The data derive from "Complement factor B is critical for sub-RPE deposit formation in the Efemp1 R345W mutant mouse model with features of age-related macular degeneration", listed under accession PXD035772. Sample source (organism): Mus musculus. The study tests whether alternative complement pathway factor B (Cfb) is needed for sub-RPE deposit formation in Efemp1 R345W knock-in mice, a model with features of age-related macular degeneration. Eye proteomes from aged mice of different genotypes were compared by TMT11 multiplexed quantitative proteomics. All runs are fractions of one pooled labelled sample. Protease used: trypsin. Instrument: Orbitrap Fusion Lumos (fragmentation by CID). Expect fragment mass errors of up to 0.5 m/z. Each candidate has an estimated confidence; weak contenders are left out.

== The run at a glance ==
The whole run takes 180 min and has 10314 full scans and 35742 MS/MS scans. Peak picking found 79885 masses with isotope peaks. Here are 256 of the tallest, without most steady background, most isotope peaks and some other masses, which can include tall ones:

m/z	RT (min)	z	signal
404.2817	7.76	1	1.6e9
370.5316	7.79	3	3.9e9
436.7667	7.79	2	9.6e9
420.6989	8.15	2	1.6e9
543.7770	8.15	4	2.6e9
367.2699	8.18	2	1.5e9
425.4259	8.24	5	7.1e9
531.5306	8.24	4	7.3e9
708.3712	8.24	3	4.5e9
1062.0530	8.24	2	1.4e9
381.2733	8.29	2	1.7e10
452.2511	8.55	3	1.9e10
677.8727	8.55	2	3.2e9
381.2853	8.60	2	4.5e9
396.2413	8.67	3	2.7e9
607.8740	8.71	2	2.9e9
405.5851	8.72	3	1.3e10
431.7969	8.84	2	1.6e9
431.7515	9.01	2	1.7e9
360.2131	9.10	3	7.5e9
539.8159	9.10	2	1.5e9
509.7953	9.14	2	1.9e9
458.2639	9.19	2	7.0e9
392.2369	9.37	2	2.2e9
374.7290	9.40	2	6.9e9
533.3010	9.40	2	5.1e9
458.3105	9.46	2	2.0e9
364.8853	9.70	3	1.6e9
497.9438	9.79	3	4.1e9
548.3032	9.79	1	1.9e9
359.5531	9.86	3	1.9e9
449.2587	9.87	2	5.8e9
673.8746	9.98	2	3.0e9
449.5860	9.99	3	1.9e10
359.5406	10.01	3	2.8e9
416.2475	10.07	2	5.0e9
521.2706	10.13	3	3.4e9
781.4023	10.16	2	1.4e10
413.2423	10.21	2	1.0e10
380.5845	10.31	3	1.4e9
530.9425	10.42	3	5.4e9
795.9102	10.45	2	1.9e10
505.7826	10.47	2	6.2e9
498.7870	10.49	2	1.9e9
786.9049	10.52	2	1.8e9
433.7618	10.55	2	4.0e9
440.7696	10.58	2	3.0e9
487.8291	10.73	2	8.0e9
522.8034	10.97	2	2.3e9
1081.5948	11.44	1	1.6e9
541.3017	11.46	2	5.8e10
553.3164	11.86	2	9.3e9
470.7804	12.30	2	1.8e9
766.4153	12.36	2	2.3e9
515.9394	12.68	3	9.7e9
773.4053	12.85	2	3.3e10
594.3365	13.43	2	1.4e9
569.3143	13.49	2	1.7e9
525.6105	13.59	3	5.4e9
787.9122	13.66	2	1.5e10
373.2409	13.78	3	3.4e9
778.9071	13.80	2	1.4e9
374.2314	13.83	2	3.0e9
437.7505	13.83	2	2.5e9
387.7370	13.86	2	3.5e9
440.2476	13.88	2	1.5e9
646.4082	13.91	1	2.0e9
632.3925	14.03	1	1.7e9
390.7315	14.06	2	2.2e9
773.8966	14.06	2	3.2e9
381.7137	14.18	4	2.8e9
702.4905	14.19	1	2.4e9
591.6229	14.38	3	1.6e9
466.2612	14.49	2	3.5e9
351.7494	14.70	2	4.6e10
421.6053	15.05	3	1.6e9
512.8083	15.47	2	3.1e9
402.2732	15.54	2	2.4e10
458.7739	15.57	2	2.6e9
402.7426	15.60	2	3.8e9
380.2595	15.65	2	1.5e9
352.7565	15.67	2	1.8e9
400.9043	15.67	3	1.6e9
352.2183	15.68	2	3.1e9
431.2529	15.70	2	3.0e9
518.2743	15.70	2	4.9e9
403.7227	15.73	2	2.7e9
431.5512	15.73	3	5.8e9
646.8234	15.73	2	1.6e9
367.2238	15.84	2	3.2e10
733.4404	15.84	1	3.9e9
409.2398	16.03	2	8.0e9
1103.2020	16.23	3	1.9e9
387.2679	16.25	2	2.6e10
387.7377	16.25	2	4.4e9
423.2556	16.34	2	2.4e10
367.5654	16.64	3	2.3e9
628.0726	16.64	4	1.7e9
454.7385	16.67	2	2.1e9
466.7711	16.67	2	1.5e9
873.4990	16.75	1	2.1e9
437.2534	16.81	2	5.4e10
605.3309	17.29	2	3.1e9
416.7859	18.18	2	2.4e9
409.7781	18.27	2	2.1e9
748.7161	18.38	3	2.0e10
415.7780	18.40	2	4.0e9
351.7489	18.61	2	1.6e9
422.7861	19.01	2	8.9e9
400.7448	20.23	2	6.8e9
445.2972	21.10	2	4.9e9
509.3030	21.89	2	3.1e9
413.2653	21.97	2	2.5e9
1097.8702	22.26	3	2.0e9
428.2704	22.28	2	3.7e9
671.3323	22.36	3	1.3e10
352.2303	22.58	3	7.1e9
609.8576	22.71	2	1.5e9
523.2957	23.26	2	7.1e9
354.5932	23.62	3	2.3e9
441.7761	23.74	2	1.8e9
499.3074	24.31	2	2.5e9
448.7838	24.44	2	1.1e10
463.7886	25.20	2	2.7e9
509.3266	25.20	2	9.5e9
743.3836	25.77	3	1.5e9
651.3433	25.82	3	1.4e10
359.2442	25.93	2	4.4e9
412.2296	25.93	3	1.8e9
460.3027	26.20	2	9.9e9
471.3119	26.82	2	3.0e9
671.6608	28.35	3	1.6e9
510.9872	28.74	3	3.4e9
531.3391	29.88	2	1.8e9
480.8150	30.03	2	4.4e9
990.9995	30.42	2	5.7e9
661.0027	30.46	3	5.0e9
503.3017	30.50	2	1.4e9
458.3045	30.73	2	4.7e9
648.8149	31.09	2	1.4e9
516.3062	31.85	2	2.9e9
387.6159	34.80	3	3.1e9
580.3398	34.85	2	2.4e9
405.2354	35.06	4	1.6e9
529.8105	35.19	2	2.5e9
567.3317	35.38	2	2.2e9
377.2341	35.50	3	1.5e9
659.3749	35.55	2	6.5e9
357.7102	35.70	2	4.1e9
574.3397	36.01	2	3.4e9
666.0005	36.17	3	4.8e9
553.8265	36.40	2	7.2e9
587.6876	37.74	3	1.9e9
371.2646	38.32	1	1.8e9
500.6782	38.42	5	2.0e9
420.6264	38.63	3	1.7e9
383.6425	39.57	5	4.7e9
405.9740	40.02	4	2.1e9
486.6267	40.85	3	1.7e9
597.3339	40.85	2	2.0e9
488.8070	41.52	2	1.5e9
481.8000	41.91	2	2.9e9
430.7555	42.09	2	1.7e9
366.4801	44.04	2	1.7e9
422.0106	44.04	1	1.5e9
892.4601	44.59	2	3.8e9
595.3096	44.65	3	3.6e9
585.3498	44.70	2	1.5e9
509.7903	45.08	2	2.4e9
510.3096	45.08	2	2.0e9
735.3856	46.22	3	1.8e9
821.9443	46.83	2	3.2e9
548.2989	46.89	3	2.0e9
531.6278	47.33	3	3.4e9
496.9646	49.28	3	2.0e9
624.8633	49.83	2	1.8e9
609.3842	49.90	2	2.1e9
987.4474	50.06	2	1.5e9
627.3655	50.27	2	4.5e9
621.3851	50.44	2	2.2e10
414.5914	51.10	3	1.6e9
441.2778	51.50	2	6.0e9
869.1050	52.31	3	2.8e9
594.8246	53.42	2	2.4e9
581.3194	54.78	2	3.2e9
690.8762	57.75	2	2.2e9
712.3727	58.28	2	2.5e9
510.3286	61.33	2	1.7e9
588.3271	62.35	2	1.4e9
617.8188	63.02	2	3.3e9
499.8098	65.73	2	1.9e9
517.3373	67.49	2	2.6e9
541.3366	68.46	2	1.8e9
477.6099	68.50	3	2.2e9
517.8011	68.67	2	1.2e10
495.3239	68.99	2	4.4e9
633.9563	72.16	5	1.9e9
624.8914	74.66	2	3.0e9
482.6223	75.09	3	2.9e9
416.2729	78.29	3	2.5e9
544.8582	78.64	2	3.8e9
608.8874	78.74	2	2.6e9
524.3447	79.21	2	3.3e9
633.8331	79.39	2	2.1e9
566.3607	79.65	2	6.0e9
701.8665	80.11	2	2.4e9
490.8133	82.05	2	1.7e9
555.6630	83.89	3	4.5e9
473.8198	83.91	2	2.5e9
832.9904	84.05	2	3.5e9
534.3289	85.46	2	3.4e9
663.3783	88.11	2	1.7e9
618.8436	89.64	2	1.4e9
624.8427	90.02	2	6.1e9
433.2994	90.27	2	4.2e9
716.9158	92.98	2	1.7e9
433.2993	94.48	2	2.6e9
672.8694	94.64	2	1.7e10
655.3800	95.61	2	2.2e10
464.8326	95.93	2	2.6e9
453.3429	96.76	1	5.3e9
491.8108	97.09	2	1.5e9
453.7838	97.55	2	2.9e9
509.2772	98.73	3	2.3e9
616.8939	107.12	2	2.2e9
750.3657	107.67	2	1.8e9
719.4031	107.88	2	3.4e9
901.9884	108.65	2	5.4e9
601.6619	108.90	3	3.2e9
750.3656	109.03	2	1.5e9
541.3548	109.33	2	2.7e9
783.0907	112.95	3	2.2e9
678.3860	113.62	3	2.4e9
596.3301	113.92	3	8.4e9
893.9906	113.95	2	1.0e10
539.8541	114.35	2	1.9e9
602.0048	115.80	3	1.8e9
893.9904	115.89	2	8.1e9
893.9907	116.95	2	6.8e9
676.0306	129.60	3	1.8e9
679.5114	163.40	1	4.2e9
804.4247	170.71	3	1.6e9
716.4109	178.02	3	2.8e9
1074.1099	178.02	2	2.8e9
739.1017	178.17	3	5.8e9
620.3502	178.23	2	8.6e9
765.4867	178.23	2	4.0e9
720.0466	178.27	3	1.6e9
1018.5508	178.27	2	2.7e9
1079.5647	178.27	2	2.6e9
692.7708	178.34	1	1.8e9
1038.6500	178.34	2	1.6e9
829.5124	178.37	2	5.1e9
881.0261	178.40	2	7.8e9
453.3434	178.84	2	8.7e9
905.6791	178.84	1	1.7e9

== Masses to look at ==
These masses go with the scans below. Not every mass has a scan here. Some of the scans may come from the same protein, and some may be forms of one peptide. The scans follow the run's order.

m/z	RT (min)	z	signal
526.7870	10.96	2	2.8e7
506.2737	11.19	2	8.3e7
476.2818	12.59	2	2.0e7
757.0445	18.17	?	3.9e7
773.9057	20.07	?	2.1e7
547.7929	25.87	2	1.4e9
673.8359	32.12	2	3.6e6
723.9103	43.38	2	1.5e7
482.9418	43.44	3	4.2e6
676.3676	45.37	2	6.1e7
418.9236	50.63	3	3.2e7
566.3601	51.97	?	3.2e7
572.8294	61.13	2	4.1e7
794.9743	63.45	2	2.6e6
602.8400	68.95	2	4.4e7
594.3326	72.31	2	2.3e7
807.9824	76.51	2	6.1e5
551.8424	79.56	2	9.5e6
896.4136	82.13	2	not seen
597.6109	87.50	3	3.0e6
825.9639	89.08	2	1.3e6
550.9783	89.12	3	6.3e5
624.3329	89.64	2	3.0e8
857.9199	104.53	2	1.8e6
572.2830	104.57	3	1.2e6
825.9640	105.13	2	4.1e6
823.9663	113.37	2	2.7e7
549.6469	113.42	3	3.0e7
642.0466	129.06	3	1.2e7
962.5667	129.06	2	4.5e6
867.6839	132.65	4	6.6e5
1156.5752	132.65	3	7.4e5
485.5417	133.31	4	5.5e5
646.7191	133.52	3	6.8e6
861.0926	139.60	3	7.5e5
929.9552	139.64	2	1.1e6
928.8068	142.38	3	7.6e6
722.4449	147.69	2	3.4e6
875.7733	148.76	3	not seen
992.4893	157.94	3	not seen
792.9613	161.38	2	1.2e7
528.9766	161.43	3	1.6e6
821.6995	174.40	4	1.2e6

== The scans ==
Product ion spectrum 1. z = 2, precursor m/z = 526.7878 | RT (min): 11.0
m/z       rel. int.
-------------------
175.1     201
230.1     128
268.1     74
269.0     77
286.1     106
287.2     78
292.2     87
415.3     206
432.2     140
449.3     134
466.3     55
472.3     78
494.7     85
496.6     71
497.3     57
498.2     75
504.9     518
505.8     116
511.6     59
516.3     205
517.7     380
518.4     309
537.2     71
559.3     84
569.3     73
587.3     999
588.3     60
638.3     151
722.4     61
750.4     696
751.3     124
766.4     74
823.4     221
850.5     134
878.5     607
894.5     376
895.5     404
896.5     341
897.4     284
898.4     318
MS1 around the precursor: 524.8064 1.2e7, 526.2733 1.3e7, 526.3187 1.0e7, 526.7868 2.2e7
Marked peaks: 175.1 y1 | 269.0 y4²⁺ | 286.1 y2-NH3 | 287.2 b1 | 415.3 b2 | 449.3 y3-NH3 | 466.3 y3 | 498.2 b3-H2O | 516.3 b3 | 517.7 prec-H2O²⁺ | 537.2 y4 | 559.3 a4 | 569.3 b4-H2O | 587.3 b4 | 588.3 b4 13C | 638.3 y5 | 722.4 a5 | 750.4 b5 | 751.3 b5 13C | 766.4 y6 | 850.5 a6 | 878.5 b6
Peptide matches:
* [+229.1629]-GQTAYQR: secure, 99%
Source protein: Zinc finger MYM-type protein 2 (Zmym2, Q9CU65) (or a close relative)

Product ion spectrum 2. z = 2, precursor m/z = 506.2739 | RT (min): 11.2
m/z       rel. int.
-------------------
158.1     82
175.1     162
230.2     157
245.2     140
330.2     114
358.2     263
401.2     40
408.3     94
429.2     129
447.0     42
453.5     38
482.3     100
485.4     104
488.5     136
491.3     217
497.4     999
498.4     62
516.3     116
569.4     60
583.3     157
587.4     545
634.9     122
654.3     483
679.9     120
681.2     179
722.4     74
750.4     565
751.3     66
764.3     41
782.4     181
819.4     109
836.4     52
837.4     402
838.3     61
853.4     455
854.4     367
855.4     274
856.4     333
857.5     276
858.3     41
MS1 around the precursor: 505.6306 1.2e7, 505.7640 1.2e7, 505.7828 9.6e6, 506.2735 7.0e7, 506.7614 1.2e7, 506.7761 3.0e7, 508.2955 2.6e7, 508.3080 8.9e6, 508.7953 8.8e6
Marked peaks: 158.1 y1-NH3 | 175.1 y1 | 245.2 y2-NH3 | 330.2 a1 | 358.2 b1 | 401.2 a2 | 408.3 y3-NH3 | 429.2 b2 | 488.5 a3 | 497.4 prec-H2O²⁺ | 516.3 b3 | 569.4 b4-H2O | 583.3 y5 | 587.4 b4 | 654.3 y6 | 722.4 a5 | 750.4 b5 | 751.3 b5 13C | 819.4 b6-H2O | 837.4 b6 | 838.3 b6 13C
Peptide matches:
* [+229.1629]-QASAYSR: secure, 99%
Source protein: Transforming growth factor-beta-induced protein ig-h3 (Tgfbi, P82198)

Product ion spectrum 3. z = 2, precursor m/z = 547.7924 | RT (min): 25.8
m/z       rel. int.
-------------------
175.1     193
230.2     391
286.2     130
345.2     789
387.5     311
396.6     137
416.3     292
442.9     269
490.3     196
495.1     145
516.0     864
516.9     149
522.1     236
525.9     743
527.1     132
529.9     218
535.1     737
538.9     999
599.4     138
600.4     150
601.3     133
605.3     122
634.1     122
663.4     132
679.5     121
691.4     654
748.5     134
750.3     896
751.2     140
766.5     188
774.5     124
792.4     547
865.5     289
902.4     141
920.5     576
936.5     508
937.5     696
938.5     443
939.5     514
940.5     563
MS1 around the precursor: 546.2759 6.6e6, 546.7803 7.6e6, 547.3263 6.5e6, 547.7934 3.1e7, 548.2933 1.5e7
Marked peaks: 175.1 y1 | 286.2 y2-NH3 | 345.2 b1 | 416.3 b2 | 538.9 prec-H2O²⁺ | 679.5 y5 | 691.4 b4 | 750.3 y6 | 751.2 y6 13C | 774.5 b5-H2O | 792.4 b5 | 902.4 b6-H2O | 920.5 b6
Peptide matches:
* [+229.1629]-DAQFTQR: probable, 95%
Source protein: Complexin-3 (Cplx3, Q8R1B5)

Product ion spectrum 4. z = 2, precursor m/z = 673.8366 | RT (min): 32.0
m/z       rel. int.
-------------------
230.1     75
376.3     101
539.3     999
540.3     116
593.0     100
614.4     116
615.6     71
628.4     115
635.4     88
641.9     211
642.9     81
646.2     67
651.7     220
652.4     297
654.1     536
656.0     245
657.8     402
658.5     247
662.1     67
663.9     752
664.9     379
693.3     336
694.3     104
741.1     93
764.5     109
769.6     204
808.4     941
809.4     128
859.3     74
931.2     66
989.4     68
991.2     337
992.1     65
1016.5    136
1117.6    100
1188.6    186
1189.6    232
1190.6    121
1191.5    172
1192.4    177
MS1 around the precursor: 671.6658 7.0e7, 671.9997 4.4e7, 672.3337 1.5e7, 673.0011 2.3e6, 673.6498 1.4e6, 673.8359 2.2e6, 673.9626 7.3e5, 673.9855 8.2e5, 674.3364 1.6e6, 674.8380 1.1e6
Marked peaks: 376.3 y1 | 539.3 y2 | 540.3 y2 13C | 693.3 b4 | 694.3 b4 13C | 808.4 b5 | 809.4 b5 13C | 1016.5 y6
Peptide matches:
* [+229.1629]-TC[+57.0215]SDDYK[+229.1629]: secure, 99%
Source protein: Zinc finger MYM-type protein 2 (Zmym2, Q9CU65)

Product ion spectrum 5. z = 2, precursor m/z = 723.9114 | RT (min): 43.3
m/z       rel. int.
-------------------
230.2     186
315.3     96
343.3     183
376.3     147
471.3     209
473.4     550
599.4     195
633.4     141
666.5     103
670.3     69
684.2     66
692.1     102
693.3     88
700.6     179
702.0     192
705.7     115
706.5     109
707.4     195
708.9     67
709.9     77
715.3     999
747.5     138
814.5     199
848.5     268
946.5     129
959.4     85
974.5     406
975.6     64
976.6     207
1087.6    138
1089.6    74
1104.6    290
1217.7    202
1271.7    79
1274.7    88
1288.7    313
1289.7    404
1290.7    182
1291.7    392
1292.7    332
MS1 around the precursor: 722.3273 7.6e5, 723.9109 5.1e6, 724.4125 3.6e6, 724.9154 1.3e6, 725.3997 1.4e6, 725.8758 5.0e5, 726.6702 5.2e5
Marked peaks: 315.3 a1 | 343.3 b1 | 376.3 y1 | 471.3 b2 | 473.4 y2 | 599.4 b3 | 633.4 y3 | 700.6 b4 | 715.3 prec-H2O²⁺ | 747.5 y4 | 814.5 b5 | 848.5 y5 | 946.5 a6 | 959.4 y6-NH3 | 974.5 b6 | 975.6 b6 13C | 976.6 y6 | 1087.6 y7-NH3 | 1104.6 y7
Peptide matches:
* [+229.1629]-LQQTNC[+57.0215]PK[+229.1629]: secure, 99%
Source protein: Retinoic acid receptor responder protein 2 (Rarres2, Q9DD06)

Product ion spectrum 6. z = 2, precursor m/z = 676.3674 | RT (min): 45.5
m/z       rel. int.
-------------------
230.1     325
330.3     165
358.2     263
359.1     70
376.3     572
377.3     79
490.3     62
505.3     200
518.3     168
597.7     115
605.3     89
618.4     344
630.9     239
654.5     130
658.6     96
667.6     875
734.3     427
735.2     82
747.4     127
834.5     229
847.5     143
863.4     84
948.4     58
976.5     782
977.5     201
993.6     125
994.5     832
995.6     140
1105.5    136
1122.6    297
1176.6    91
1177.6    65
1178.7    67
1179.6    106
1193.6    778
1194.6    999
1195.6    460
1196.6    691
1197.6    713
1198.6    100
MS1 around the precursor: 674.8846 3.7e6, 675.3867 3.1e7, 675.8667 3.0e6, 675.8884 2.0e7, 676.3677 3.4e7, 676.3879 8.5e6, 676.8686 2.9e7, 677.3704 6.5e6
Marked peaks: 330.3 a1 | 358.2 b1 | 359.1 b1 13C | 376.3 y1 | 377.3 y1 13C | 490.3 a2 | 505.3 y2 | 518.3 b2 | 605.3 b3 | 618.4 y3 | 667.6 prec-H2O²⁺ | 734.3 b4 | 735.2 b4 13C | 747.4 y4 | 834.5 y5 | 847.5 b5 | 948.4 a6 | 976.5 b6 | 994.5 y6 | 995.6 y6 13C
Peptide matches:
* [+229.1629]-QC[+57.0215]SELEK[+229.1629]: secure, 99%
Source protein: Rootletin (Crocc, Q8CJ40)

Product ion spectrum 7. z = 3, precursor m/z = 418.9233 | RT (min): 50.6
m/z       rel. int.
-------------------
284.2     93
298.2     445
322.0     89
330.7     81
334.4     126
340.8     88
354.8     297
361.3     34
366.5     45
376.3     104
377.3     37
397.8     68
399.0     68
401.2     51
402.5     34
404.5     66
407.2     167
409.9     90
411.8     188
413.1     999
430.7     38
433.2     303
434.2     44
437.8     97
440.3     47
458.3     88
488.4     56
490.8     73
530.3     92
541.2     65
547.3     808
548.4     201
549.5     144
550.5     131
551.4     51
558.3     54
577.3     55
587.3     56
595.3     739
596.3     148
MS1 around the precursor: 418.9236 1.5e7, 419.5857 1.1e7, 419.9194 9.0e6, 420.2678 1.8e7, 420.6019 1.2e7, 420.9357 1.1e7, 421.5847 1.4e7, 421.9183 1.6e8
Marked peaks: 298.2 b3²⁺ | 330.7 y4²⁺ | 354.8 b4²⁺ | 376.3 y1 | 377.3 y1 13C | 411.8 b5²⁺ | 413.1 prec-H2O³⁺ | 433.2 y2 | 434.2 y2 13C | 458.3 b2 | 530.3 y3-NH3 | 547.3 y3 | 548.4 y3 13C | 577.3 b3-H2O | 595.3 b3 | 596.3 b3 13C
Peptide matches:
* [+229.1629]-LDHINGK[+229.1629]: secure, 98%
Source protein: Zinc finger matrin-type protein 2 (Zmat2, Q9CPW7)

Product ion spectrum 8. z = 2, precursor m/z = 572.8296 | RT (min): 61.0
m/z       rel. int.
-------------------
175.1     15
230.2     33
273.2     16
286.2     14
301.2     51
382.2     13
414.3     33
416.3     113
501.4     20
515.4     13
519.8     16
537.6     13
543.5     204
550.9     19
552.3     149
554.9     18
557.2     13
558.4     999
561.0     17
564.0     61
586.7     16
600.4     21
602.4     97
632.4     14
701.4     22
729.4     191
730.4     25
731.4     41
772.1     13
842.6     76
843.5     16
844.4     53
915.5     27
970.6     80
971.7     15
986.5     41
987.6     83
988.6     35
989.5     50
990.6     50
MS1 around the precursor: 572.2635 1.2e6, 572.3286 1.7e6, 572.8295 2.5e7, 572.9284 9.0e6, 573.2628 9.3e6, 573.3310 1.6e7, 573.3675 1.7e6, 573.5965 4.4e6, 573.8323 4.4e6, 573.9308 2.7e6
Marked peaks: 301.2 b1 | 414.3 b2 | 416.3 y3 | 515.4 a3 | 543.5 b3 | 564.0 prec-H2O²⁺ | 600.4 b4 | 602.4 y5 | 701.4 a5 | 729.4 b5 | 730.4 b5 13C | 731.4 y6 | 842.6 b6 | 843.5 b6 13C | 844.4 y7 | 970.6 b7 | 971.7 b7 13C
Peptide matches:
* [+229.1629]-ALEGELQR: secure, 99%
Source protein: Rootletin (Crocc, Q8CJ40)

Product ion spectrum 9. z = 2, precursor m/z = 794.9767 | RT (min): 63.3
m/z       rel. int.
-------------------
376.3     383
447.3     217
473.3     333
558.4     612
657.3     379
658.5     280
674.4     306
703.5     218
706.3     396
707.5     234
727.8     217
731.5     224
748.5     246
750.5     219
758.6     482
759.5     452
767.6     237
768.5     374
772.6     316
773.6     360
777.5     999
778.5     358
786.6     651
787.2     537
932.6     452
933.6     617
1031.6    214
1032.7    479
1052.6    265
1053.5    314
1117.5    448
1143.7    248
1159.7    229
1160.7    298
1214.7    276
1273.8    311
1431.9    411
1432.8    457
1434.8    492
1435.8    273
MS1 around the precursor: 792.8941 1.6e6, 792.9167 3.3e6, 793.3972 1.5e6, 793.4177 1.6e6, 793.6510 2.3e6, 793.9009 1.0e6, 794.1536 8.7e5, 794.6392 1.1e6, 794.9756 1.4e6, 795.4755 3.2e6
Marked peaks: 376.3 y1 | 447.3 y2 | 558.4 b3 | 657.3 b4 | 703.5 y4 | 758.6 b5 | 932.6 y6 | 1031.6 y7 | 1159.7 y8
Peptide matches:
* [+229.1629]-SLQVTQQQAK[+229.1629]: secure, 99%
Source protein: Rootletin (Crocc, Q8CJ40)

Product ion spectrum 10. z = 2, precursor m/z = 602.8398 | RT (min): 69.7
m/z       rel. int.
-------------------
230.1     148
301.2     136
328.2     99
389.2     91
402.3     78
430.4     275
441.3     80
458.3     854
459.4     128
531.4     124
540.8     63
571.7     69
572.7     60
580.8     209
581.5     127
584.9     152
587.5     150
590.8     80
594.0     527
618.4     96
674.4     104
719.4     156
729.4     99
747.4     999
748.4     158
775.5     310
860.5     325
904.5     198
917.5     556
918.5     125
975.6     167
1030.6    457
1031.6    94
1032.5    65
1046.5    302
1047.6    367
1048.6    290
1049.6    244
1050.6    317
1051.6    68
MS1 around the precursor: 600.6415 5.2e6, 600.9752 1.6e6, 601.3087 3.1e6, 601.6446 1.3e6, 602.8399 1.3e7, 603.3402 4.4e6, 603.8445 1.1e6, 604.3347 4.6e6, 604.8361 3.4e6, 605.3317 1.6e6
Marked peaks: 230.1 y4²⁺ | 301.2 b1 | 328.2 y3-NH3 | 402.3 a2 | 430.4 b2 | 441.3 y4-NH3 | 458.3 y4 | 459.4 y4 13C | 531.4 b3 | 587.5 y5 | 594.0 prec-H2O²⁺ | 618.4 b4 | 674.4 y6 | 719.4 a5 | 729.4 b5-H2O | 747.4 b5 | 748.4 b5 13C | 775.5 y7 | 860.5 b6 | 904.5 y8 | 917.5 b7 | 918.5 b7 13C | 1030.6 b8 | 1031.6 b8 13C
Peptide matches:
* [+229.1629]-AETSELGLR: secure, 99%
Source protein: Rootletin (Crocc, Q8CJ40)

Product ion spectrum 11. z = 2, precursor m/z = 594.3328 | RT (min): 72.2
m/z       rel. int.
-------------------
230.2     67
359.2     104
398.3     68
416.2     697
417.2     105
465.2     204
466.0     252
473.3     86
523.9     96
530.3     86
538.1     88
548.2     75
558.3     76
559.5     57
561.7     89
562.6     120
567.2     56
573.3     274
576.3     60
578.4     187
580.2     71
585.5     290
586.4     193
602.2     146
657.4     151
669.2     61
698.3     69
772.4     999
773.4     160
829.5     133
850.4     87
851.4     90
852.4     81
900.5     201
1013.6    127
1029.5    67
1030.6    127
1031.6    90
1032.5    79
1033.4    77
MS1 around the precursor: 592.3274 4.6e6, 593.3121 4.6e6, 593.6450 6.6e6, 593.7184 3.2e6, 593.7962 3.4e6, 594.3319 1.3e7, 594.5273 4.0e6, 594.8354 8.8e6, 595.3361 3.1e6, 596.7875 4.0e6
Marked peaks: 359.2 b1 | 398.3 y3-H2O | 416.2 y3 | 417.2 y3 13C | 473.3 b2 | 558.3 a3 | 585.5 prec-H2O²⁺ | 586.4 b3 | 657.4 b4 | 698.3 y6-NH3 | 772.4 b5 | 773.4 b5 13C | 829.5 y7 | 900.5 b6 | 1013.6 b7
Peptide matches:
* [+229.1629]-ENIADQLR: secure, 99%
Source protein: Golgb1 protein (Golgb1, B2RWW2)

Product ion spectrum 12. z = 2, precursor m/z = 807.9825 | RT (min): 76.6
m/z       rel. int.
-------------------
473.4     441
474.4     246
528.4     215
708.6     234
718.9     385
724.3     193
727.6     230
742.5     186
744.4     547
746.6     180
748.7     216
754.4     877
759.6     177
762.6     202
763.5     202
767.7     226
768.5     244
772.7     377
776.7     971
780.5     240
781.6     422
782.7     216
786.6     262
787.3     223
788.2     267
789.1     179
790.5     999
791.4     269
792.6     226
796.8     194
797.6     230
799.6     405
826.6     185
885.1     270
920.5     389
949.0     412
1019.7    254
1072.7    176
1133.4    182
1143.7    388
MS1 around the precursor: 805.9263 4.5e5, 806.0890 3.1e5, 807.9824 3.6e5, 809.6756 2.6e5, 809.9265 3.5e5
Marked peaks: 473.4 y2 | 826.6 b6-H2O
Peptide matches:
* [+229.1629]-QQLASSVQAPK[+229.1629]: uncertain, 60%
Source protein: RNA-binding protein 28 (Rbm28, Q8CGC6), if the peptide is right

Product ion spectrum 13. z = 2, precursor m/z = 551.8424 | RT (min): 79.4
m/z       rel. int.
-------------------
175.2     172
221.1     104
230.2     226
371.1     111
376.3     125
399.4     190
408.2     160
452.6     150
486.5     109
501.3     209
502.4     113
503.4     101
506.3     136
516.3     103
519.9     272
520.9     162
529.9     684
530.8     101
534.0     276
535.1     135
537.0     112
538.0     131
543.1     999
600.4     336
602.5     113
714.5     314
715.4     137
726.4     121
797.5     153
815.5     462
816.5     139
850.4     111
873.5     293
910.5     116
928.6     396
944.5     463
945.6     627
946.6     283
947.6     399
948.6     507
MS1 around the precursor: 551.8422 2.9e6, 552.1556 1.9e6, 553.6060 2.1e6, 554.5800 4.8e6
Marked peaks: 175.2 y1 | 501.3 b3 | 543.1 prec-H2O²⁺ | 600.4 b4 | 602.5 y5 | 714.5 b5 | 715.4 y6 | 797.5 b6-H2O | 815.5 b6 | 816.5 y7 | 910.5 b7-H2O | 928.6 b7
Peptide matches:
* [+229.1629]-GTLVNTLR: secure, 99%
Source protein: Long-chain-fatty-acid--CoA ligase ACSBG1 (Acsbg1, Q99PU5)

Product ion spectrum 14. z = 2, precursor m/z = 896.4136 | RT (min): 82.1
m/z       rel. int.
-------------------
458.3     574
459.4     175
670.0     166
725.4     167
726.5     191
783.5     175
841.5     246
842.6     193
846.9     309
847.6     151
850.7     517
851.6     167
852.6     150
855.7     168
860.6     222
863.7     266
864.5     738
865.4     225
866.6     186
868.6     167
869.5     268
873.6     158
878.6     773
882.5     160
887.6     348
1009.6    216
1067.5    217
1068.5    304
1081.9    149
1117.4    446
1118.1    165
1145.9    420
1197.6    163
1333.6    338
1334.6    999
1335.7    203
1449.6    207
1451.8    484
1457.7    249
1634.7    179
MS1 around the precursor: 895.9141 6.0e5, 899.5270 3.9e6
Marked peaks: 458.3 b2 | 459.4 b2 13C | 1067.5 y8 | 1333.6 y10
Peptide matches:
* [+229.1629]-LDHEGIC[+57.0215]C[+57.0215]IEC[+57.0215]R picked at isotope +1: uncertain, 40%
Source protein: Leukocyte cell-derived chemotaxin 1 (Cnmd, Q9Z1F6), if the peptide is right

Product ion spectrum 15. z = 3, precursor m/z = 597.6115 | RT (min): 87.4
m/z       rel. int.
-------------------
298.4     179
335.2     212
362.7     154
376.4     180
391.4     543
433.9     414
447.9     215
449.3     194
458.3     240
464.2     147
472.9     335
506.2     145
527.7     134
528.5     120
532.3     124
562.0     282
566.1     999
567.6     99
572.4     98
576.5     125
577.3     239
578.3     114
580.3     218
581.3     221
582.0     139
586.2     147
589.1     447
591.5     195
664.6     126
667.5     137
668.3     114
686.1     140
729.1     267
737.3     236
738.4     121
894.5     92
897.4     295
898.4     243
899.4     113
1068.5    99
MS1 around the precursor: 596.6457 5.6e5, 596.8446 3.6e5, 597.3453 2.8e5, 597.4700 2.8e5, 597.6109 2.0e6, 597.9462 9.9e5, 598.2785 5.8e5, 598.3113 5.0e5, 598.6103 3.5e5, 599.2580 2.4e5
Marked peaks: 298.4 b3²⁺ | 335.2 y2 | 362.7 b4²⁺ | 391.4 b5²⁺ | 447.9 b6²⁺ | 449.3 y6²⁺ | 458.3 b2 | 464.2 y3 | 527.7 b7²⁺ | 577.3 y4 | 578.3 y4 13C | 664.6 b9²⁺ | 667.5 y10²⁺ | 729.1 b10²⁺ | 737.3 y5 | 738.4 y5 13C | 894.5 b6 | 897.4 y6
Peptide matches:
* [+229.1629]-LDHEGIC[+57.0215]C[+57.0215]IEC[+57.0215]R: secure, 99%
Source protein: Leukocyte cell-derived chemotaxin 1 (Cnmd, Q9Z1F6)

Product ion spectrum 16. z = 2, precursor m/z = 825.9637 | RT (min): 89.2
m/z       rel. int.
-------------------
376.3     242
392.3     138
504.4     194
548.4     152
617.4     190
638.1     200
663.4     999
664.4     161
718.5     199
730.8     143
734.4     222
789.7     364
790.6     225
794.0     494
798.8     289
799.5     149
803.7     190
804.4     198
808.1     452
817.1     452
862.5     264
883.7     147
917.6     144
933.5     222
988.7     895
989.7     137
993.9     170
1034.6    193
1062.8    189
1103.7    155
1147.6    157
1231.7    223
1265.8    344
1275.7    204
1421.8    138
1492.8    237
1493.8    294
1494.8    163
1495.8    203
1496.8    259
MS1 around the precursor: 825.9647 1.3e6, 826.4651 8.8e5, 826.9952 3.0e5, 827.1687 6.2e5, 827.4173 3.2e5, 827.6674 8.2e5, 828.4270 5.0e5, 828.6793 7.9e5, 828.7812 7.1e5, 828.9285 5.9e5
Marked peaks: 376.3 y1 | 392.3 a1 | 504.4 y2 | 548.4 b2 | 617.4 y3 | 663.4 b3 | 664.4 b3 13C | 718.5 y4 | 734.4 b4 | 789.7 y5 | 790.6 y5 13C | 817.1 prec-H2O²⁺ | 862.5 b5 | 917.6 y6 | 933.5 b6 | 988.7 y7 | 989.7 y7 13C | 1034.6 b7 | 1103.7 y8 | 1147.6 b8 | 1231.7 y9 | 1275.7 b9
Peptide matches:
* [+229.1629]-W[+3.9949]QDAQATLQK[+229.1629]: probable, 90%
Source protein: Sorting nexin-1 (Snx1, Q9WV80)

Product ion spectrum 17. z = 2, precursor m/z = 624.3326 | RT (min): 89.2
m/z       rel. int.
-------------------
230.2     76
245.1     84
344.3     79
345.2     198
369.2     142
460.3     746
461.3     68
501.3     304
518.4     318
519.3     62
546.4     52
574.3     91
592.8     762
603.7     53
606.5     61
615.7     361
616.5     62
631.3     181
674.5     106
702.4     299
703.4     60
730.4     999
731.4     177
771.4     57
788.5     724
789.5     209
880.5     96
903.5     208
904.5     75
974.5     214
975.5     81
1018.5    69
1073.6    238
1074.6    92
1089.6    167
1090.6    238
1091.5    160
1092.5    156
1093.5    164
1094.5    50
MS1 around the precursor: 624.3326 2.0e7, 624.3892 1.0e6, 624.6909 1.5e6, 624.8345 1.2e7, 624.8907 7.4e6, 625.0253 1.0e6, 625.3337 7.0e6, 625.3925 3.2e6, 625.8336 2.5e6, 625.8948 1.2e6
Marked peaks: 345.2 b1 | 460.3 b2 | 461.3 b2 13C | 501.3 y4-NH3 | 518.4 y4 | 519.3 y4 13C | 546.4 a3 | 574.3 b3 | 615.7 prec-H2O²⁺ | 631.3 b4 | 674.5 y6 | 702.4 a5 | 730.4 b5 | 731.4 b5 13C | 771.4 y7-NH3 | 788.5 y7 | 789.5 y7 13C | 903.5 y8 | 904.5 y8 13C | 974.5 b7 | 975.5 b7 13C | 1073.6 b8 | 1074.6 b8 13C
Peptide matches:
* [+229.1629]-DDNGVPFVR: secure, 99%
Source protein: Fructose-bisphosphate aldolase C (Aldoc, P05063)

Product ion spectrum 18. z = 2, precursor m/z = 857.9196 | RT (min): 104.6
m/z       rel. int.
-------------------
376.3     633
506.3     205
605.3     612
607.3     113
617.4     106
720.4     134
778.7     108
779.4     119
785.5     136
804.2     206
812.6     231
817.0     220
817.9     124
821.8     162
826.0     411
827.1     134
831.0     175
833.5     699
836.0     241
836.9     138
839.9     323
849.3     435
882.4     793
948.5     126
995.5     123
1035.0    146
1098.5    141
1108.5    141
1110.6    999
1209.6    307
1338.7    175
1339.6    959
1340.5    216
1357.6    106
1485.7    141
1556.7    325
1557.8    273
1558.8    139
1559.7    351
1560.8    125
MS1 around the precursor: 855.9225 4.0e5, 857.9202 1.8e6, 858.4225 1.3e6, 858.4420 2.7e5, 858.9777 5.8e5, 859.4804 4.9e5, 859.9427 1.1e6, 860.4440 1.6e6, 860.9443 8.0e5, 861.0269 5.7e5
Marked peaks: 376.3 y1 | 506.3 b2 | 605.3 y3 | 607.3 b3 | 720.4 y4 | 833.5 y5 | 849.3 prec-H2O²⁺ | 882.4 b5 | 948.5 y6 | 995.5 b6 | 1108.5 y7 | 1110.6 b7 | 1209.6 y8 | 1338.7 y9 | 1339.6 b9 | 1340.5 b9 13C
Peptide matches:
* [+229.1629]-FETC[+57.0215]DLDNDK[+229.1629]: secure, 99%
Source protein: SPARC (Sparc, P07214)

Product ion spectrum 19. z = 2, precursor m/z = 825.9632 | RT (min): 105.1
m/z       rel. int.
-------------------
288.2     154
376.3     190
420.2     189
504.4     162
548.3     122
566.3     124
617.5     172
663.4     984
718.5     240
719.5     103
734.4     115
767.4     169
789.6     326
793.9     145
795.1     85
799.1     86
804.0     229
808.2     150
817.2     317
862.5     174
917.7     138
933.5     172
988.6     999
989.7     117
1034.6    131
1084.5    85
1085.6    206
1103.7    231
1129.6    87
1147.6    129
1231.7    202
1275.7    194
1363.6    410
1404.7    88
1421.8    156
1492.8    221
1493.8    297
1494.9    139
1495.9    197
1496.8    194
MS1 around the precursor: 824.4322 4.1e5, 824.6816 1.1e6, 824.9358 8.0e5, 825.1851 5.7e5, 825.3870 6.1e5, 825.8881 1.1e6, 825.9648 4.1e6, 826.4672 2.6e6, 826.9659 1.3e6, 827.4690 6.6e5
The same precursor as scan 16, but 16 min later. Shared peaks include that scan's y2, y3, y4, y5, y6, y7, y8 and y9.
Marked peaks: 376.3 y1 | 420.2 b1 | 504.4 y2 | 548.3 b2 | 617.5 y3 | 663.4 b3 | 718.5 y4 | 719.5 y4 13C | 734.4 b4 | 789.6 y5 | 817.2 prec-H2O²⁺ | 862.5 b5 | 917.7 y6 | 933.5 b6 | 988.6 y7 | 989.7 y7 13C | 1034.6 b7 | 1085.6 y8-H2O | 1103.7 y8 | 1129.6 b8-H2O | 1147.6 b8 | 1231.7 y9 | 1275.7 b9
Peptide matches:
* [+229.1629]-W[+3.9949]QDAQATLQK[+229.1629]: probable, 90%
Source protein: Sorting nexin-1 (Snx1, Q9WV80)

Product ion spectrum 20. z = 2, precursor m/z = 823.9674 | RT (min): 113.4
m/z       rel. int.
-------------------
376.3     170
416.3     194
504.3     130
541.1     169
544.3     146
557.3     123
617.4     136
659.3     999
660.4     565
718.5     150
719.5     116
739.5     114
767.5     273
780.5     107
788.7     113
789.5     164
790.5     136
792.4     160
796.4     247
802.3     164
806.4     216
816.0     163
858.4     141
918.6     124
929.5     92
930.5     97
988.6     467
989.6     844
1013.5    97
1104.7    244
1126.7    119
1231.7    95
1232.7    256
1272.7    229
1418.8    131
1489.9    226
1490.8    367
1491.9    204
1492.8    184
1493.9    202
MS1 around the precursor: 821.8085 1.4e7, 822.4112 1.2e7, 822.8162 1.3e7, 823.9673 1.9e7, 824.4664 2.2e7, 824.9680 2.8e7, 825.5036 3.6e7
Compared with scan 19, the neutral mass is about 3.99 Da lighter. Recurring here: that scan's y1, y2, y3, y4, y5, y7 and y9. Moved by the same mass: that scan's b1 to 416.3, b2 to 544.3, b3 to 659.3, b5 to 858.4, b6 to 929.5.
Marked peaks: 376.3 y1 | 416.3 b1 | 504.3 y2 | 544.3 b2 | 617.4 y3 | 659.3 b3 | 660.4 b3 13C | 718.5 y4 | 789.5 y5 | 858.4 b5 | 929.5 b6 | 988.6 y7 | 1013.5 b7-NH3 | 1231.7 y9
Peptide matches:
* [+229.1629]-WQDAQATLQK[+229.1629]: secure, 99%
Source protein: Sorting nexin-1 (Snx1, Q9WV80)

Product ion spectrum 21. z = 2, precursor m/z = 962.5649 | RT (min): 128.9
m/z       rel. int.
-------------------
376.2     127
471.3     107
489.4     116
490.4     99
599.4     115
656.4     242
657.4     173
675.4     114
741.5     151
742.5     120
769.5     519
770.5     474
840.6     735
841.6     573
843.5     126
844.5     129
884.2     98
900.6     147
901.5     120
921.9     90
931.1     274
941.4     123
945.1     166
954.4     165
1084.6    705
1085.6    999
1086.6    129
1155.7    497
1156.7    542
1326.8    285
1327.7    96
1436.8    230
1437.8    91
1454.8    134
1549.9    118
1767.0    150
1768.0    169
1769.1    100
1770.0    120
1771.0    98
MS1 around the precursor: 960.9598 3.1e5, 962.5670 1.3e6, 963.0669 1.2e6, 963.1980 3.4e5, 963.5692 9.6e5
Marked peaks: 376.2 y1 | 471.3 b2 | 489.4 y2 | 599.4 b3 | 656.4 b4 | 675.4 y4 | 741.5 a5 | 769.5 b5 | 840.6 b6 | 843.5 y6 | 900.6 y7 | 1084.6 y9 | 1155.7 y10 | 1436.8 y13-NH3 | 1437.8 y13-NH3 13C
Peptide matches:
* [+229.1629]-LQQGIAPSGPAGELK[+229.1629]: secure, 99%
Source protein: Nucleobindin-2 (Nucb2, P81117)

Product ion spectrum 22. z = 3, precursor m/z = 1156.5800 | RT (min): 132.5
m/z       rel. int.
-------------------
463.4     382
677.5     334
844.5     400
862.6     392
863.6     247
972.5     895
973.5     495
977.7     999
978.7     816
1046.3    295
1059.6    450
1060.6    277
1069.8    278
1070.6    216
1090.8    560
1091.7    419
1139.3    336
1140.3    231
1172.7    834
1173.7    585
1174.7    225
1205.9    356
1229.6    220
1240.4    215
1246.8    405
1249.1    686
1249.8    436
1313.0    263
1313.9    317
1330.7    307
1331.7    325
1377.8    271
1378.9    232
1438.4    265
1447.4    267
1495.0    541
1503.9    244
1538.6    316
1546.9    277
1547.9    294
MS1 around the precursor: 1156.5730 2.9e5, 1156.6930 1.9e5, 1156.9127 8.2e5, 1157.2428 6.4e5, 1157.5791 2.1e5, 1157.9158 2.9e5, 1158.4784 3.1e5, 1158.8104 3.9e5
Marked peaks: 463.4 y2 | 677.5 y4 | 844.5 b5 | 862.6 y6 | 863.6 y6 13C | 972.5 b7 | 973.5 b7 13C | 977.7 y7 | 1046.3 b18²⁺ | 1059.6 b8 | 1060.6 b8 13C | 1069.8 y18²⁺ | 1090.8 y8 | 1091.7 y8 13C | 1172.7 b9 | 1173.7 b9 13C | 1229.6 b10 | 1249.1 y22²⁺ | 1313.0 y24²⁺ | 1330.7 b11 | 1377.8 y11 | 1378.9 y11 13C | 1546.9 b28²⁺
Peptide matches:
* [+229.1629]-DDQQQGASLGTSQDNSQTSSLIDGQTLSK[+229.1629]: probable, 90%
Source protein: Long-chain-fatty-acid--CoA ligase ACSBG1 (Acsbg1, Q99PU5)

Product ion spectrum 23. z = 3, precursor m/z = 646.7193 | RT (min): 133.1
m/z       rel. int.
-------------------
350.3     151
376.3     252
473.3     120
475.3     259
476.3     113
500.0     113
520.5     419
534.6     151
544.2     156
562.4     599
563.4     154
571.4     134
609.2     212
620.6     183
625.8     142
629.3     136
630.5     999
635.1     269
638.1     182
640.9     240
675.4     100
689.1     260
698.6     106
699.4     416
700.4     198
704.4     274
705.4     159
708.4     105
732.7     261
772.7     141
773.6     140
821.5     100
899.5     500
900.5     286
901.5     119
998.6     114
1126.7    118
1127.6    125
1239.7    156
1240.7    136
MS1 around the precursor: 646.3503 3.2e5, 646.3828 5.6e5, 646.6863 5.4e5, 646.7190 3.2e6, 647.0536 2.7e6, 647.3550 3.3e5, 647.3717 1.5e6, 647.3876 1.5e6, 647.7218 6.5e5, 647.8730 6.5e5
Marked peaks: 350.3 y4²⁺ | 376.3 y1 | 475.3 y2 | 476.3 y2 13C | 500.0 b8²⁺ | 520.5 y7²⁺ | 562.4 y3 | 563.4 y3 13C | 571.4 b3 | 620.6 b10²⁺ | 625.8 y10-H2O²⁺ | 635.1 y10²⁺ | 640.9 prec-H2O³⁺ | 675.4 y11-H2O²⁺ | 689.1 b11²⁺ | 699.4 y4 | 700.4 y4 13C | 732.7 b12²⁺ | 899.5 b7 | 900.5 b7 13C | 998.6 b8 | 1126.7 b9 | 1239.7 b10 | 1240.7 b10 13C
Peptide matches:
* [+229.1629]-LVEVGGDVQLHSVK[+229.1629]: secure, 99%
Source protein: Galectin (Lgals7, Q9CRB1)

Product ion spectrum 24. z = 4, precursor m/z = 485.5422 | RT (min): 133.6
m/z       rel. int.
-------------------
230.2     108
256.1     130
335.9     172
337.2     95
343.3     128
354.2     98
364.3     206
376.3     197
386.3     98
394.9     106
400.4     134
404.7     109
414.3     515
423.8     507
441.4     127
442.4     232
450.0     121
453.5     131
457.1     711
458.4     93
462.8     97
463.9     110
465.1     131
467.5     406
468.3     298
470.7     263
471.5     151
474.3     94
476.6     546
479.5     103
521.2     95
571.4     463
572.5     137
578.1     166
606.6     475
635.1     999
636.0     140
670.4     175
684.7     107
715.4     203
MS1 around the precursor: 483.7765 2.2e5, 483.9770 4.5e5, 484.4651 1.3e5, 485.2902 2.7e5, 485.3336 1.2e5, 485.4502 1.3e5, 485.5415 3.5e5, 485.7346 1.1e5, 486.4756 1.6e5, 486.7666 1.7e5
Marked peaks: 343.3 b1 | 376.3 y1 | 414.3 a2 | 423.8 y10³⁺ | 441.4 b7-H2O²⁺ | 442.4 b2 | 571.4 b3 | 572.5 b3 13C | 578.1 y8²⁺ | 606.6 y9²⁺ | 635.1 y10²⁺ | 670.4 b4 | 684.7 y11²⁺
Peptide matches:
* [+229.1629]-LVEVGGDVQLHSVK[+229.1629] picked at isotope +1: secure, 98%
Source protein: Galectin (Lgals7, Q9CRB1)

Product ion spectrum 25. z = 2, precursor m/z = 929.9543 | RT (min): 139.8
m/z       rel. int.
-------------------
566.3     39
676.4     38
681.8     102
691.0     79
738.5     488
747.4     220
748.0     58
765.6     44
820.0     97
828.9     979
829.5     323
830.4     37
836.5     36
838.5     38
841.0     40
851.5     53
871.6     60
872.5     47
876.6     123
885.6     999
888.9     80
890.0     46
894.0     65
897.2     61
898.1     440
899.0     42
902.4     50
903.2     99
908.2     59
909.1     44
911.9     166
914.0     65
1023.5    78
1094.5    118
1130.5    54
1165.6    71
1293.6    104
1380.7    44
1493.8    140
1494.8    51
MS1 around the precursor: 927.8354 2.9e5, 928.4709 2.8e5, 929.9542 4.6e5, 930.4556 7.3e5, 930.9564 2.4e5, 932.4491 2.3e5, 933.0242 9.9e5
Marked peaks: 566.3 y5 | 676.4 y6-H2O | 747.4 y7-H2O | 765.6 y7 | 836.5 y8 | 838.5 b6 | 1023.5 b9 | 1094.5 b10 | 1165.6 b11 | 1293.6 b12 | 1380.7 b13 | 1493.8 b14 | 1494.8 b14 13C
Peptide matches:
* [+229.1629]-YEGSGDGGAAAQSLYIA: probable, 90%
Source protein: Fructose-bisphosphate aldolase C (Aldoc, P05063)

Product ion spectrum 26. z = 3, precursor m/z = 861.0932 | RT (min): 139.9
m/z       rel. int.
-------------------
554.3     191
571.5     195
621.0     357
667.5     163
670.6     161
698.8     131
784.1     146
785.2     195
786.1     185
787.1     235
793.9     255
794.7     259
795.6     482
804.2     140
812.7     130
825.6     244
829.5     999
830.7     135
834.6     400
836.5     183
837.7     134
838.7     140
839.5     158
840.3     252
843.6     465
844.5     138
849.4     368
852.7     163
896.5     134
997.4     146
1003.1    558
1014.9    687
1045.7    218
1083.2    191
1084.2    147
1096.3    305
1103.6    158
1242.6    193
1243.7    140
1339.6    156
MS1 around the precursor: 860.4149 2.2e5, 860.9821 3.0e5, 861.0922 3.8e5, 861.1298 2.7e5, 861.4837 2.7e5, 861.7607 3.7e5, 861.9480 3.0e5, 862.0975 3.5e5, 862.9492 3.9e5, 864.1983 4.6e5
Marked peaks: 554.3 y4 | 571.5 b8²⁺ | 621.0 b9²⁺ | 667.5 y5 | 670.6 b10²⁺ | 698.8 b11²⁺ | 784.1 b13-H2O²⁺ | 795.6 y6 | 834.6 b14-H2O²⁺ | 836.5 b5 | 843.6 b14²⁺ | 896.5 y7 | 1014.9 b17²⁺ | 1096.3 b18²⁺ | 1242.6 y11 | 1243.7 y11 13C | 1339.6 b10
Peptide matches:
* [+229.1629]-SNLYETM[+15.9949]GVVGSTTTQLYTDR: probable, 90%
Source protein: Transforming growth factor-beta-induced protein ig-h3 (Tgfbi, P82198)

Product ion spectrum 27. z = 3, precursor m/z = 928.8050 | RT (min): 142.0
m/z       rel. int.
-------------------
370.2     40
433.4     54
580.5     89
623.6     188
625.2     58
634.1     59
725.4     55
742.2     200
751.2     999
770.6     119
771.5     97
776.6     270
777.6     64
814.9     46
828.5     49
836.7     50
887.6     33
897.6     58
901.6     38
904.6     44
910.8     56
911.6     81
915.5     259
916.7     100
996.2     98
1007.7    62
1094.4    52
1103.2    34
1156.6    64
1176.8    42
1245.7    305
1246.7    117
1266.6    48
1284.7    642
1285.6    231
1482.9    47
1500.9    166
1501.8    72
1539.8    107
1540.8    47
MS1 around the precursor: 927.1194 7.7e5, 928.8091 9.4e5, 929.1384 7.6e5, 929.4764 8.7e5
Marked peaks: 433.4 y2 | 580.5 y3 | 623.6 y9²⁺ | 634.1 b11-H2O²⁺ | 742.2 y12-H2O²⁺ | 751.2 y12²⁺ | 770.6 b14²⁺ | 776.6 y5 | 777.6 y5 13C | 814.9 y13²⁺ | 828.5 b6 | 897.6 b7-H2O | 904.6 y6 | 915.5 b7 | 916.7 b7 13C | 996.2 b18-H2O²⁺ | 1007.7 y18²⁺ | 1103.2 b20²⁺ | 1156.6 b10 | 1176.8 b21²⁺ | 1245.7 y9 | 1246.7 y9 13C | 1266.6 b11-H2O | 1284.7 b11 | 1285.6 b11 13C | 1482.9 y12-H2O | 1500.9 y12 | 1501.8 y12 13C | 1539.8 b14 | 1540.8 b14 13C
Peptide matches:
* [+229.1629]-EDSPLGSPGSQPGTPDEQPVFGK[+229.1629]: probable, 90%
Source protein: Ermin (Ermn, Q5EBJ4)

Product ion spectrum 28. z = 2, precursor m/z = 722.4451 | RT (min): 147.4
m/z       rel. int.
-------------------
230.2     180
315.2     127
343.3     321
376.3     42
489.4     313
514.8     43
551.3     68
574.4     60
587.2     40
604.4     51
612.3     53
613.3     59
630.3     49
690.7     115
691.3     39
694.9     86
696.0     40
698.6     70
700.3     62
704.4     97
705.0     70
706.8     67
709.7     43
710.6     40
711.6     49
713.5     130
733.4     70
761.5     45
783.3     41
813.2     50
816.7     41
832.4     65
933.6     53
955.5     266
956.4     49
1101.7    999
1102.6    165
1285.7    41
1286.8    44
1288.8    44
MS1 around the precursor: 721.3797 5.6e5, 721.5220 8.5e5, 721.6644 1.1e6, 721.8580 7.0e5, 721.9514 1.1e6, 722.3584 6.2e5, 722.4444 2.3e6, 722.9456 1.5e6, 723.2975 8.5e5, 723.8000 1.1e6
Marked peaks: 315.2 a1 | 343.3 b1 | 376.3 y1 | 489.4 y2 | 551.3 y8²⁺ | 604.4 y3 | 612.3 b4 | 713.5 prec-H2O²⁺ | 733.4 y4 | 832.4 y5 | 933.6 y6 | 955.5 b7 | 956.4 b7 13C | 1101.7 y8 | 1102.6 y8 13C
Peptide matches:
* [+229.1629]-IPATVEDLK[+229.1629]: secure, 99%
Source protein: Zinc finger MYM-type protein 2 (Zmym2, Q9CU65)

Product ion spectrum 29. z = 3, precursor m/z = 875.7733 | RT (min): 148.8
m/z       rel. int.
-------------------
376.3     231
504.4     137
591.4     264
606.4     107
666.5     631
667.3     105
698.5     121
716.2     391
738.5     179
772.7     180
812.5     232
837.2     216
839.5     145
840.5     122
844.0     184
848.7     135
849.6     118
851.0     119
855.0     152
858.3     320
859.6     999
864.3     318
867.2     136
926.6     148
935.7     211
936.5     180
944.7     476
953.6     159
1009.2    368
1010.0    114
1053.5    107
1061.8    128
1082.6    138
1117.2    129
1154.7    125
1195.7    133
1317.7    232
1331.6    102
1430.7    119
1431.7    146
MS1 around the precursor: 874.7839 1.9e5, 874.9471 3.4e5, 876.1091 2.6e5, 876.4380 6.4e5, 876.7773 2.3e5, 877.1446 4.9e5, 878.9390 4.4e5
Marked peaks: 376.3 y1 | 504.4 y2 | 591.4 y3 | 606.4 b4 | 666.5 b11²⁺ | 716.2 b12²⁺ | 738.5 y4 | 772.7 b13²⁺ | 837.2 b14²⁺ | 839.5 y5 | 935.7 b16-H2O²⁺ or y6-H2O | 944.7 b16²⁺ | 953.6 y6 | 1009.2 b17-H2O²⁺ | 1061.8 b18²⁺ | 1082.6 y7 | 1195.7 y8 | 1331.6 b11 | 1430.7 b12
Peptide matches:
* [+229.1629]-SDSSPEENGQAVLENTFSQK[+229.1629]: secure, 99%
Source protein: Golgb1 protein (Golgb1, B2RWW2)

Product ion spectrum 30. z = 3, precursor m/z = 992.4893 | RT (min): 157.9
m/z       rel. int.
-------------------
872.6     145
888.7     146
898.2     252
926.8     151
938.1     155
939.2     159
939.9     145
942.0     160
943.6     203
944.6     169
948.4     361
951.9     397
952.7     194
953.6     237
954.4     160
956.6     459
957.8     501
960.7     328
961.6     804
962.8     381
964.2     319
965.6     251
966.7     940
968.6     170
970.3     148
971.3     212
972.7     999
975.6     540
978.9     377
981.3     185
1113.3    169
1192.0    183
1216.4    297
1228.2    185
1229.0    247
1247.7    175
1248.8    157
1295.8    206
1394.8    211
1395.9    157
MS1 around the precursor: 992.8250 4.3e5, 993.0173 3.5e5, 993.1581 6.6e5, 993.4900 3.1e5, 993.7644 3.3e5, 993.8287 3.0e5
Marked peaks: none
Peptide matches: no confident match

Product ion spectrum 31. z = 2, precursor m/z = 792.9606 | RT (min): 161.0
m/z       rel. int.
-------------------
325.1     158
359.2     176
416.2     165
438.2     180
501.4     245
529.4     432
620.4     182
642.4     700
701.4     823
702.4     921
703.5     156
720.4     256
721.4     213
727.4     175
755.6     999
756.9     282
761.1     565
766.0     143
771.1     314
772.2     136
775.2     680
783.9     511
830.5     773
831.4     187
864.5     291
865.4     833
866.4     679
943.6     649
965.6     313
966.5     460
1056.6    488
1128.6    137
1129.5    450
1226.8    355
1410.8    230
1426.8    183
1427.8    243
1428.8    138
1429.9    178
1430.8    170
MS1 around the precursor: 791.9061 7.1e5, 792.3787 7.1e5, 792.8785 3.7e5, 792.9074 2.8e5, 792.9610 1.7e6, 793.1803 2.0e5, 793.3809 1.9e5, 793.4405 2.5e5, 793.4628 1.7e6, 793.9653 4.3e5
Marked peaks: 359.2 b1 | 416.2 b2 | 501.4 a3 | 529.4 b3 | 620.4 y6 | 642.4 b4 | 755.6 b5 | 783.9 prec-H2O²⁺ | 830.5 y8 | 831.4 y8 13C | 943.6 y9 | 965.6 b7 | 1056.6 y10 | 1226.8 y12 | 1410.8 b12
Peptide matches:
* [+229.1629]-EGLILPIAGSTER: secure, 99%
Source protein: Polyunsaturated fatty acid (12S)/(13S)-lipoxygenase, epidermal-type (Alox12e, P55249)

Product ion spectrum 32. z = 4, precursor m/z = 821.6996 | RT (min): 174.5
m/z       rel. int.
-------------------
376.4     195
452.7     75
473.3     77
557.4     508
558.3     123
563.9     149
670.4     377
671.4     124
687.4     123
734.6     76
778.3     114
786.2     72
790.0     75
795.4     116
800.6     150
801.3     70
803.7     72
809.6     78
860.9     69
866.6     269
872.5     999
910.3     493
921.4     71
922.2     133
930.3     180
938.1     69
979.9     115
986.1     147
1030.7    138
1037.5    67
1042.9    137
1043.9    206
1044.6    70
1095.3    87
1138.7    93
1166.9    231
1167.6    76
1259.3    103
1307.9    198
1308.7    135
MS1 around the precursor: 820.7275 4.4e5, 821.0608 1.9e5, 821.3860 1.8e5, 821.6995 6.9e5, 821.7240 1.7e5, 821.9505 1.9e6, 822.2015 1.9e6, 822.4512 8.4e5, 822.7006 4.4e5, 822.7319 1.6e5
Marked peaks: 376.4 y1 | 473.3 y2 | 557.4 b3 | 558.3 b3 13C | 563.9 y7²⁺ | 670.4 b4 | 671.4 b4 13C | 687.4 y15³⁺ | 778.3 y18³⁺ or b13-H2O²⁺ | 872.5 y21³⁺ | 910.3 y22³⁺ | 930.3 y13²⁺ | 938.1 b23³⁺ | 979.9 y14²⁺ | 986.1 y24³⁺ | 1166.9 y18²⁺ | 1259.3 y20²⁺ | 1307.9 y21²⁺
Peptide matches:
* [+229.1629]-VLDIPGQGSETVFNIENDRNNLRPK[+229.1629]: secure, 99%
Source protein: Serine/threonine-protein kinase N2 (Pkn2, Q8BWW9)

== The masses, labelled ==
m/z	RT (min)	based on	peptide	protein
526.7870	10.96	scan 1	[+229.1629]-GQTAYQR	Zmym2 (or a close relative)
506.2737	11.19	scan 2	[+229.1629]-QASAYSR	Tgfbi
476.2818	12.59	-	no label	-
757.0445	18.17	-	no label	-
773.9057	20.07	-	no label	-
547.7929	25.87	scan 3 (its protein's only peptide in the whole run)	[+229.1629]-DAQFTQR	Cplx3 (rests on one peptide)
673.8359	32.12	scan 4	[+229.1629]-TC[+57.0215]SDDYK[+229.1629]	Zmym2
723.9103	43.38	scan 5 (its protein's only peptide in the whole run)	[+229.1629]-LQQTNC[+57.0215]PK[+229.1629]	Rarres2 (rests on one peptide)
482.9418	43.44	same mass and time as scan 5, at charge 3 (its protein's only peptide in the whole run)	[+229.1629]-LQQTNC[+57.0215]PK[+229.1629]	Rarres2 (rests on one peptide)
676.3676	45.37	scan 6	[+229.1629]-QC[+57.0215]SELEK[+229.1629]	Crocc
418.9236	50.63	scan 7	[+229.1629]-LDHINGK[+229.1629]	Zmat2
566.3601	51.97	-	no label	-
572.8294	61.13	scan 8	[+229.1629]-ALEGELQR	Crocc
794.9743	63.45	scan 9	[+229.1629]-SLQVTQQQAK[+229.1629]	Crocc
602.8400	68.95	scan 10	[+229.1629]-AETSELGLR	Crocc
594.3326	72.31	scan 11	[+229.1629]-ENIADQLR	Golgb1
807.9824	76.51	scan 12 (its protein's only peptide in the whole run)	[+229.1629]-QQLASSVQAPK[+229.1629] (uncertain)	Rbm28, if the peptide is right (rests on one peptide)
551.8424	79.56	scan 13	[+229.1629]-GTLVNTLR	Acsbg1
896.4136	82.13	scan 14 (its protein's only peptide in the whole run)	[+229.1629]-LDHEGIC[+57.0215]C[+57.0215]IEC[+57.0215]R picked at isotope +1 (only a guess)	Cnmd, if the peptide is right (rests on one peptide)
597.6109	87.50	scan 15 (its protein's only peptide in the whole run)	[+229.1629]-LDHEGIC[+57.0215]C[+57.0215]IEC[+57.0215]R	Cnmd (rests on one peptide)
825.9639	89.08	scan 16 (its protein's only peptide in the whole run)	[+229.1629]-W[+3.9949]QDAQATLQK[+229.1629]	Snx1 (rests on one peptide)
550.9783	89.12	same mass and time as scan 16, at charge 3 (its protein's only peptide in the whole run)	[+229.1629]-W[+3.9949]QDAQATLQK[+229.1629]	Snx1 (rests on one peptide)
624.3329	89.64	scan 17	[+229.1629]-DDNGVPFVR	Aldoc
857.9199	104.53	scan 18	[+229.1629]-FETC[+57.0215]DLDNDK[+229.1629]	Sparc
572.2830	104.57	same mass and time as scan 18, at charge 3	[+229.1629]-FETC[+57.0215]DLDNDK[+229.1629]	Sparc
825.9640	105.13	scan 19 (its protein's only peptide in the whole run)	[+229.1629]-W[+3.9949]QDAQATLQK[+229.1629]	Snx1 (rests on one peptide)
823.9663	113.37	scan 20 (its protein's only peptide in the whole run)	[+229.1629]-WQDAQATLQK[+229.1629]	Snx1 (rests on one peptide)
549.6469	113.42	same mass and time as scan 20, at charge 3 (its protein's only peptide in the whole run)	[+229.1629]-WQDAQATLQK[+229.1629]	Snx1 (rests on one peptide)
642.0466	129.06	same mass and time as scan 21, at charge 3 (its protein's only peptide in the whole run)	[+229.1629]-LQQGIAPSGPAGELK[+229.1629]	Nucb2 (rests on one peptide)
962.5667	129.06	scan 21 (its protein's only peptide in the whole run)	[+229.1629]-LQQGIAPSGPAGELK[+229.1629]	Nucb2 (rests on one peptide)
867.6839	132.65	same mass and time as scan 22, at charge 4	[+229.1629]-DDQQQGASLGTSQDNSQTSSLIDGQTLSK[+229.1629]	Acsbg1
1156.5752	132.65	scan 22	[+229.1629]-DDQQQGASLGTSQDNSQTSSLIDGQTLSK[+229.1629]	Acsbg1
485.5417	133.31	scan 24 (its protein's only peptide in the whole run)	[+229.1629]-LVEVGGDVQLHSVK[+229.1629] picked at isotope +1	Lgals7 (rests on one peptide)
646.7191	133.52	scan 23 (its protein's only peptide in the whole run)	[+229.1629]-LVEVGGDVQLHSVK[+229.1629]	Lgals7 (rests on one peptide)
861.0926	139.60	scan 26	[+229.1629]-SNLYETM[+15.9949]GVVGSTTTQLYTDR	Tgfbi
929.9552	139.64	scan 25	[+229.1629]-YEGSGDGGAAAQSLYIA	Aldoc
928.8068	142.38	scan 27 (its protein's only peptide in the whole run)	[+229.1629]-EDSPLGSPGSQPGTPDEQPVFGK[+229.1629]	Ermn (rests on one peptide)
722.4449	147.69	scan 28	[+229.1629]-IPATVEDLK[+229.1629]	Zmym2
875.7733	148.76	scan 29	[+229.1629]-SDSSPEENGQAVLENTFSQK[+229.1629]	Golgb1
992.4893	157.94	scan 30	no label	-
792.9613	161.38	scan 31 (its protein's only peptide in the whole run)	[+229.1629]-EGLILPIAGSTER	Alox12e (rests on one peptide)
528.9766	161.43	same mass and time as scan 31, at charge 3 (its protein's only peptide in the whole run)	[+229.1629]-EGLILPIAGSTER	Alox12e (rests on one peptide)
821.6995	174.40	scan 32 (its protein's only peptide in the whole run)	[+229.1629]-VLDIPGQGSETVFNIENDRNNLRPK[+229.1629]	Pkn2 (rests on one peptide)

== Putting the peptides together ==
- Scans 1, 4 and 28: 3 peptides of Zinc finger MYM-type protein 2 (Zmym2, Q9CU65). These scans cover residues 340-346, 665-671 and 929-937 of its 1376 residues. 1 of the peptides could also come from a close relative.
- Scans 2 and 26: 2 peptides of Transforming growth factor-beta-induced protein ig-h3 (Tgfbi, P82198). These scans cover residues 104-124 and 656-662 of its 683 residues.
- Scans 6, 8, 9 and 10: 4 peptides of Rootletin (Crocc, Q8CJ40). These scans cover residues 188-194, 612-621, 1397-1405 and 1653-1660 of its 2009 residues.
- Scans 11 and 29: 2 peptides of Golgb1 protein (Golgb1, B2RWW2). These scans cover residues 546-565 and 1221-1228 of its 3238 residues.
- Scans 13 and 22: 2 peptides of Long-chain-fatty-acid--CoA ligase ACSBG1 (Acsbg1, Q99PU5). These scans cover residues 23-51 and 355-362 of its 721 residues.
- Scans 17 and 25: 2 peptides of Fructose-bisphosphate aldolase C (Aldoc, P05063). These scans cover residues 88-96 and 343-359 of its 363 residues.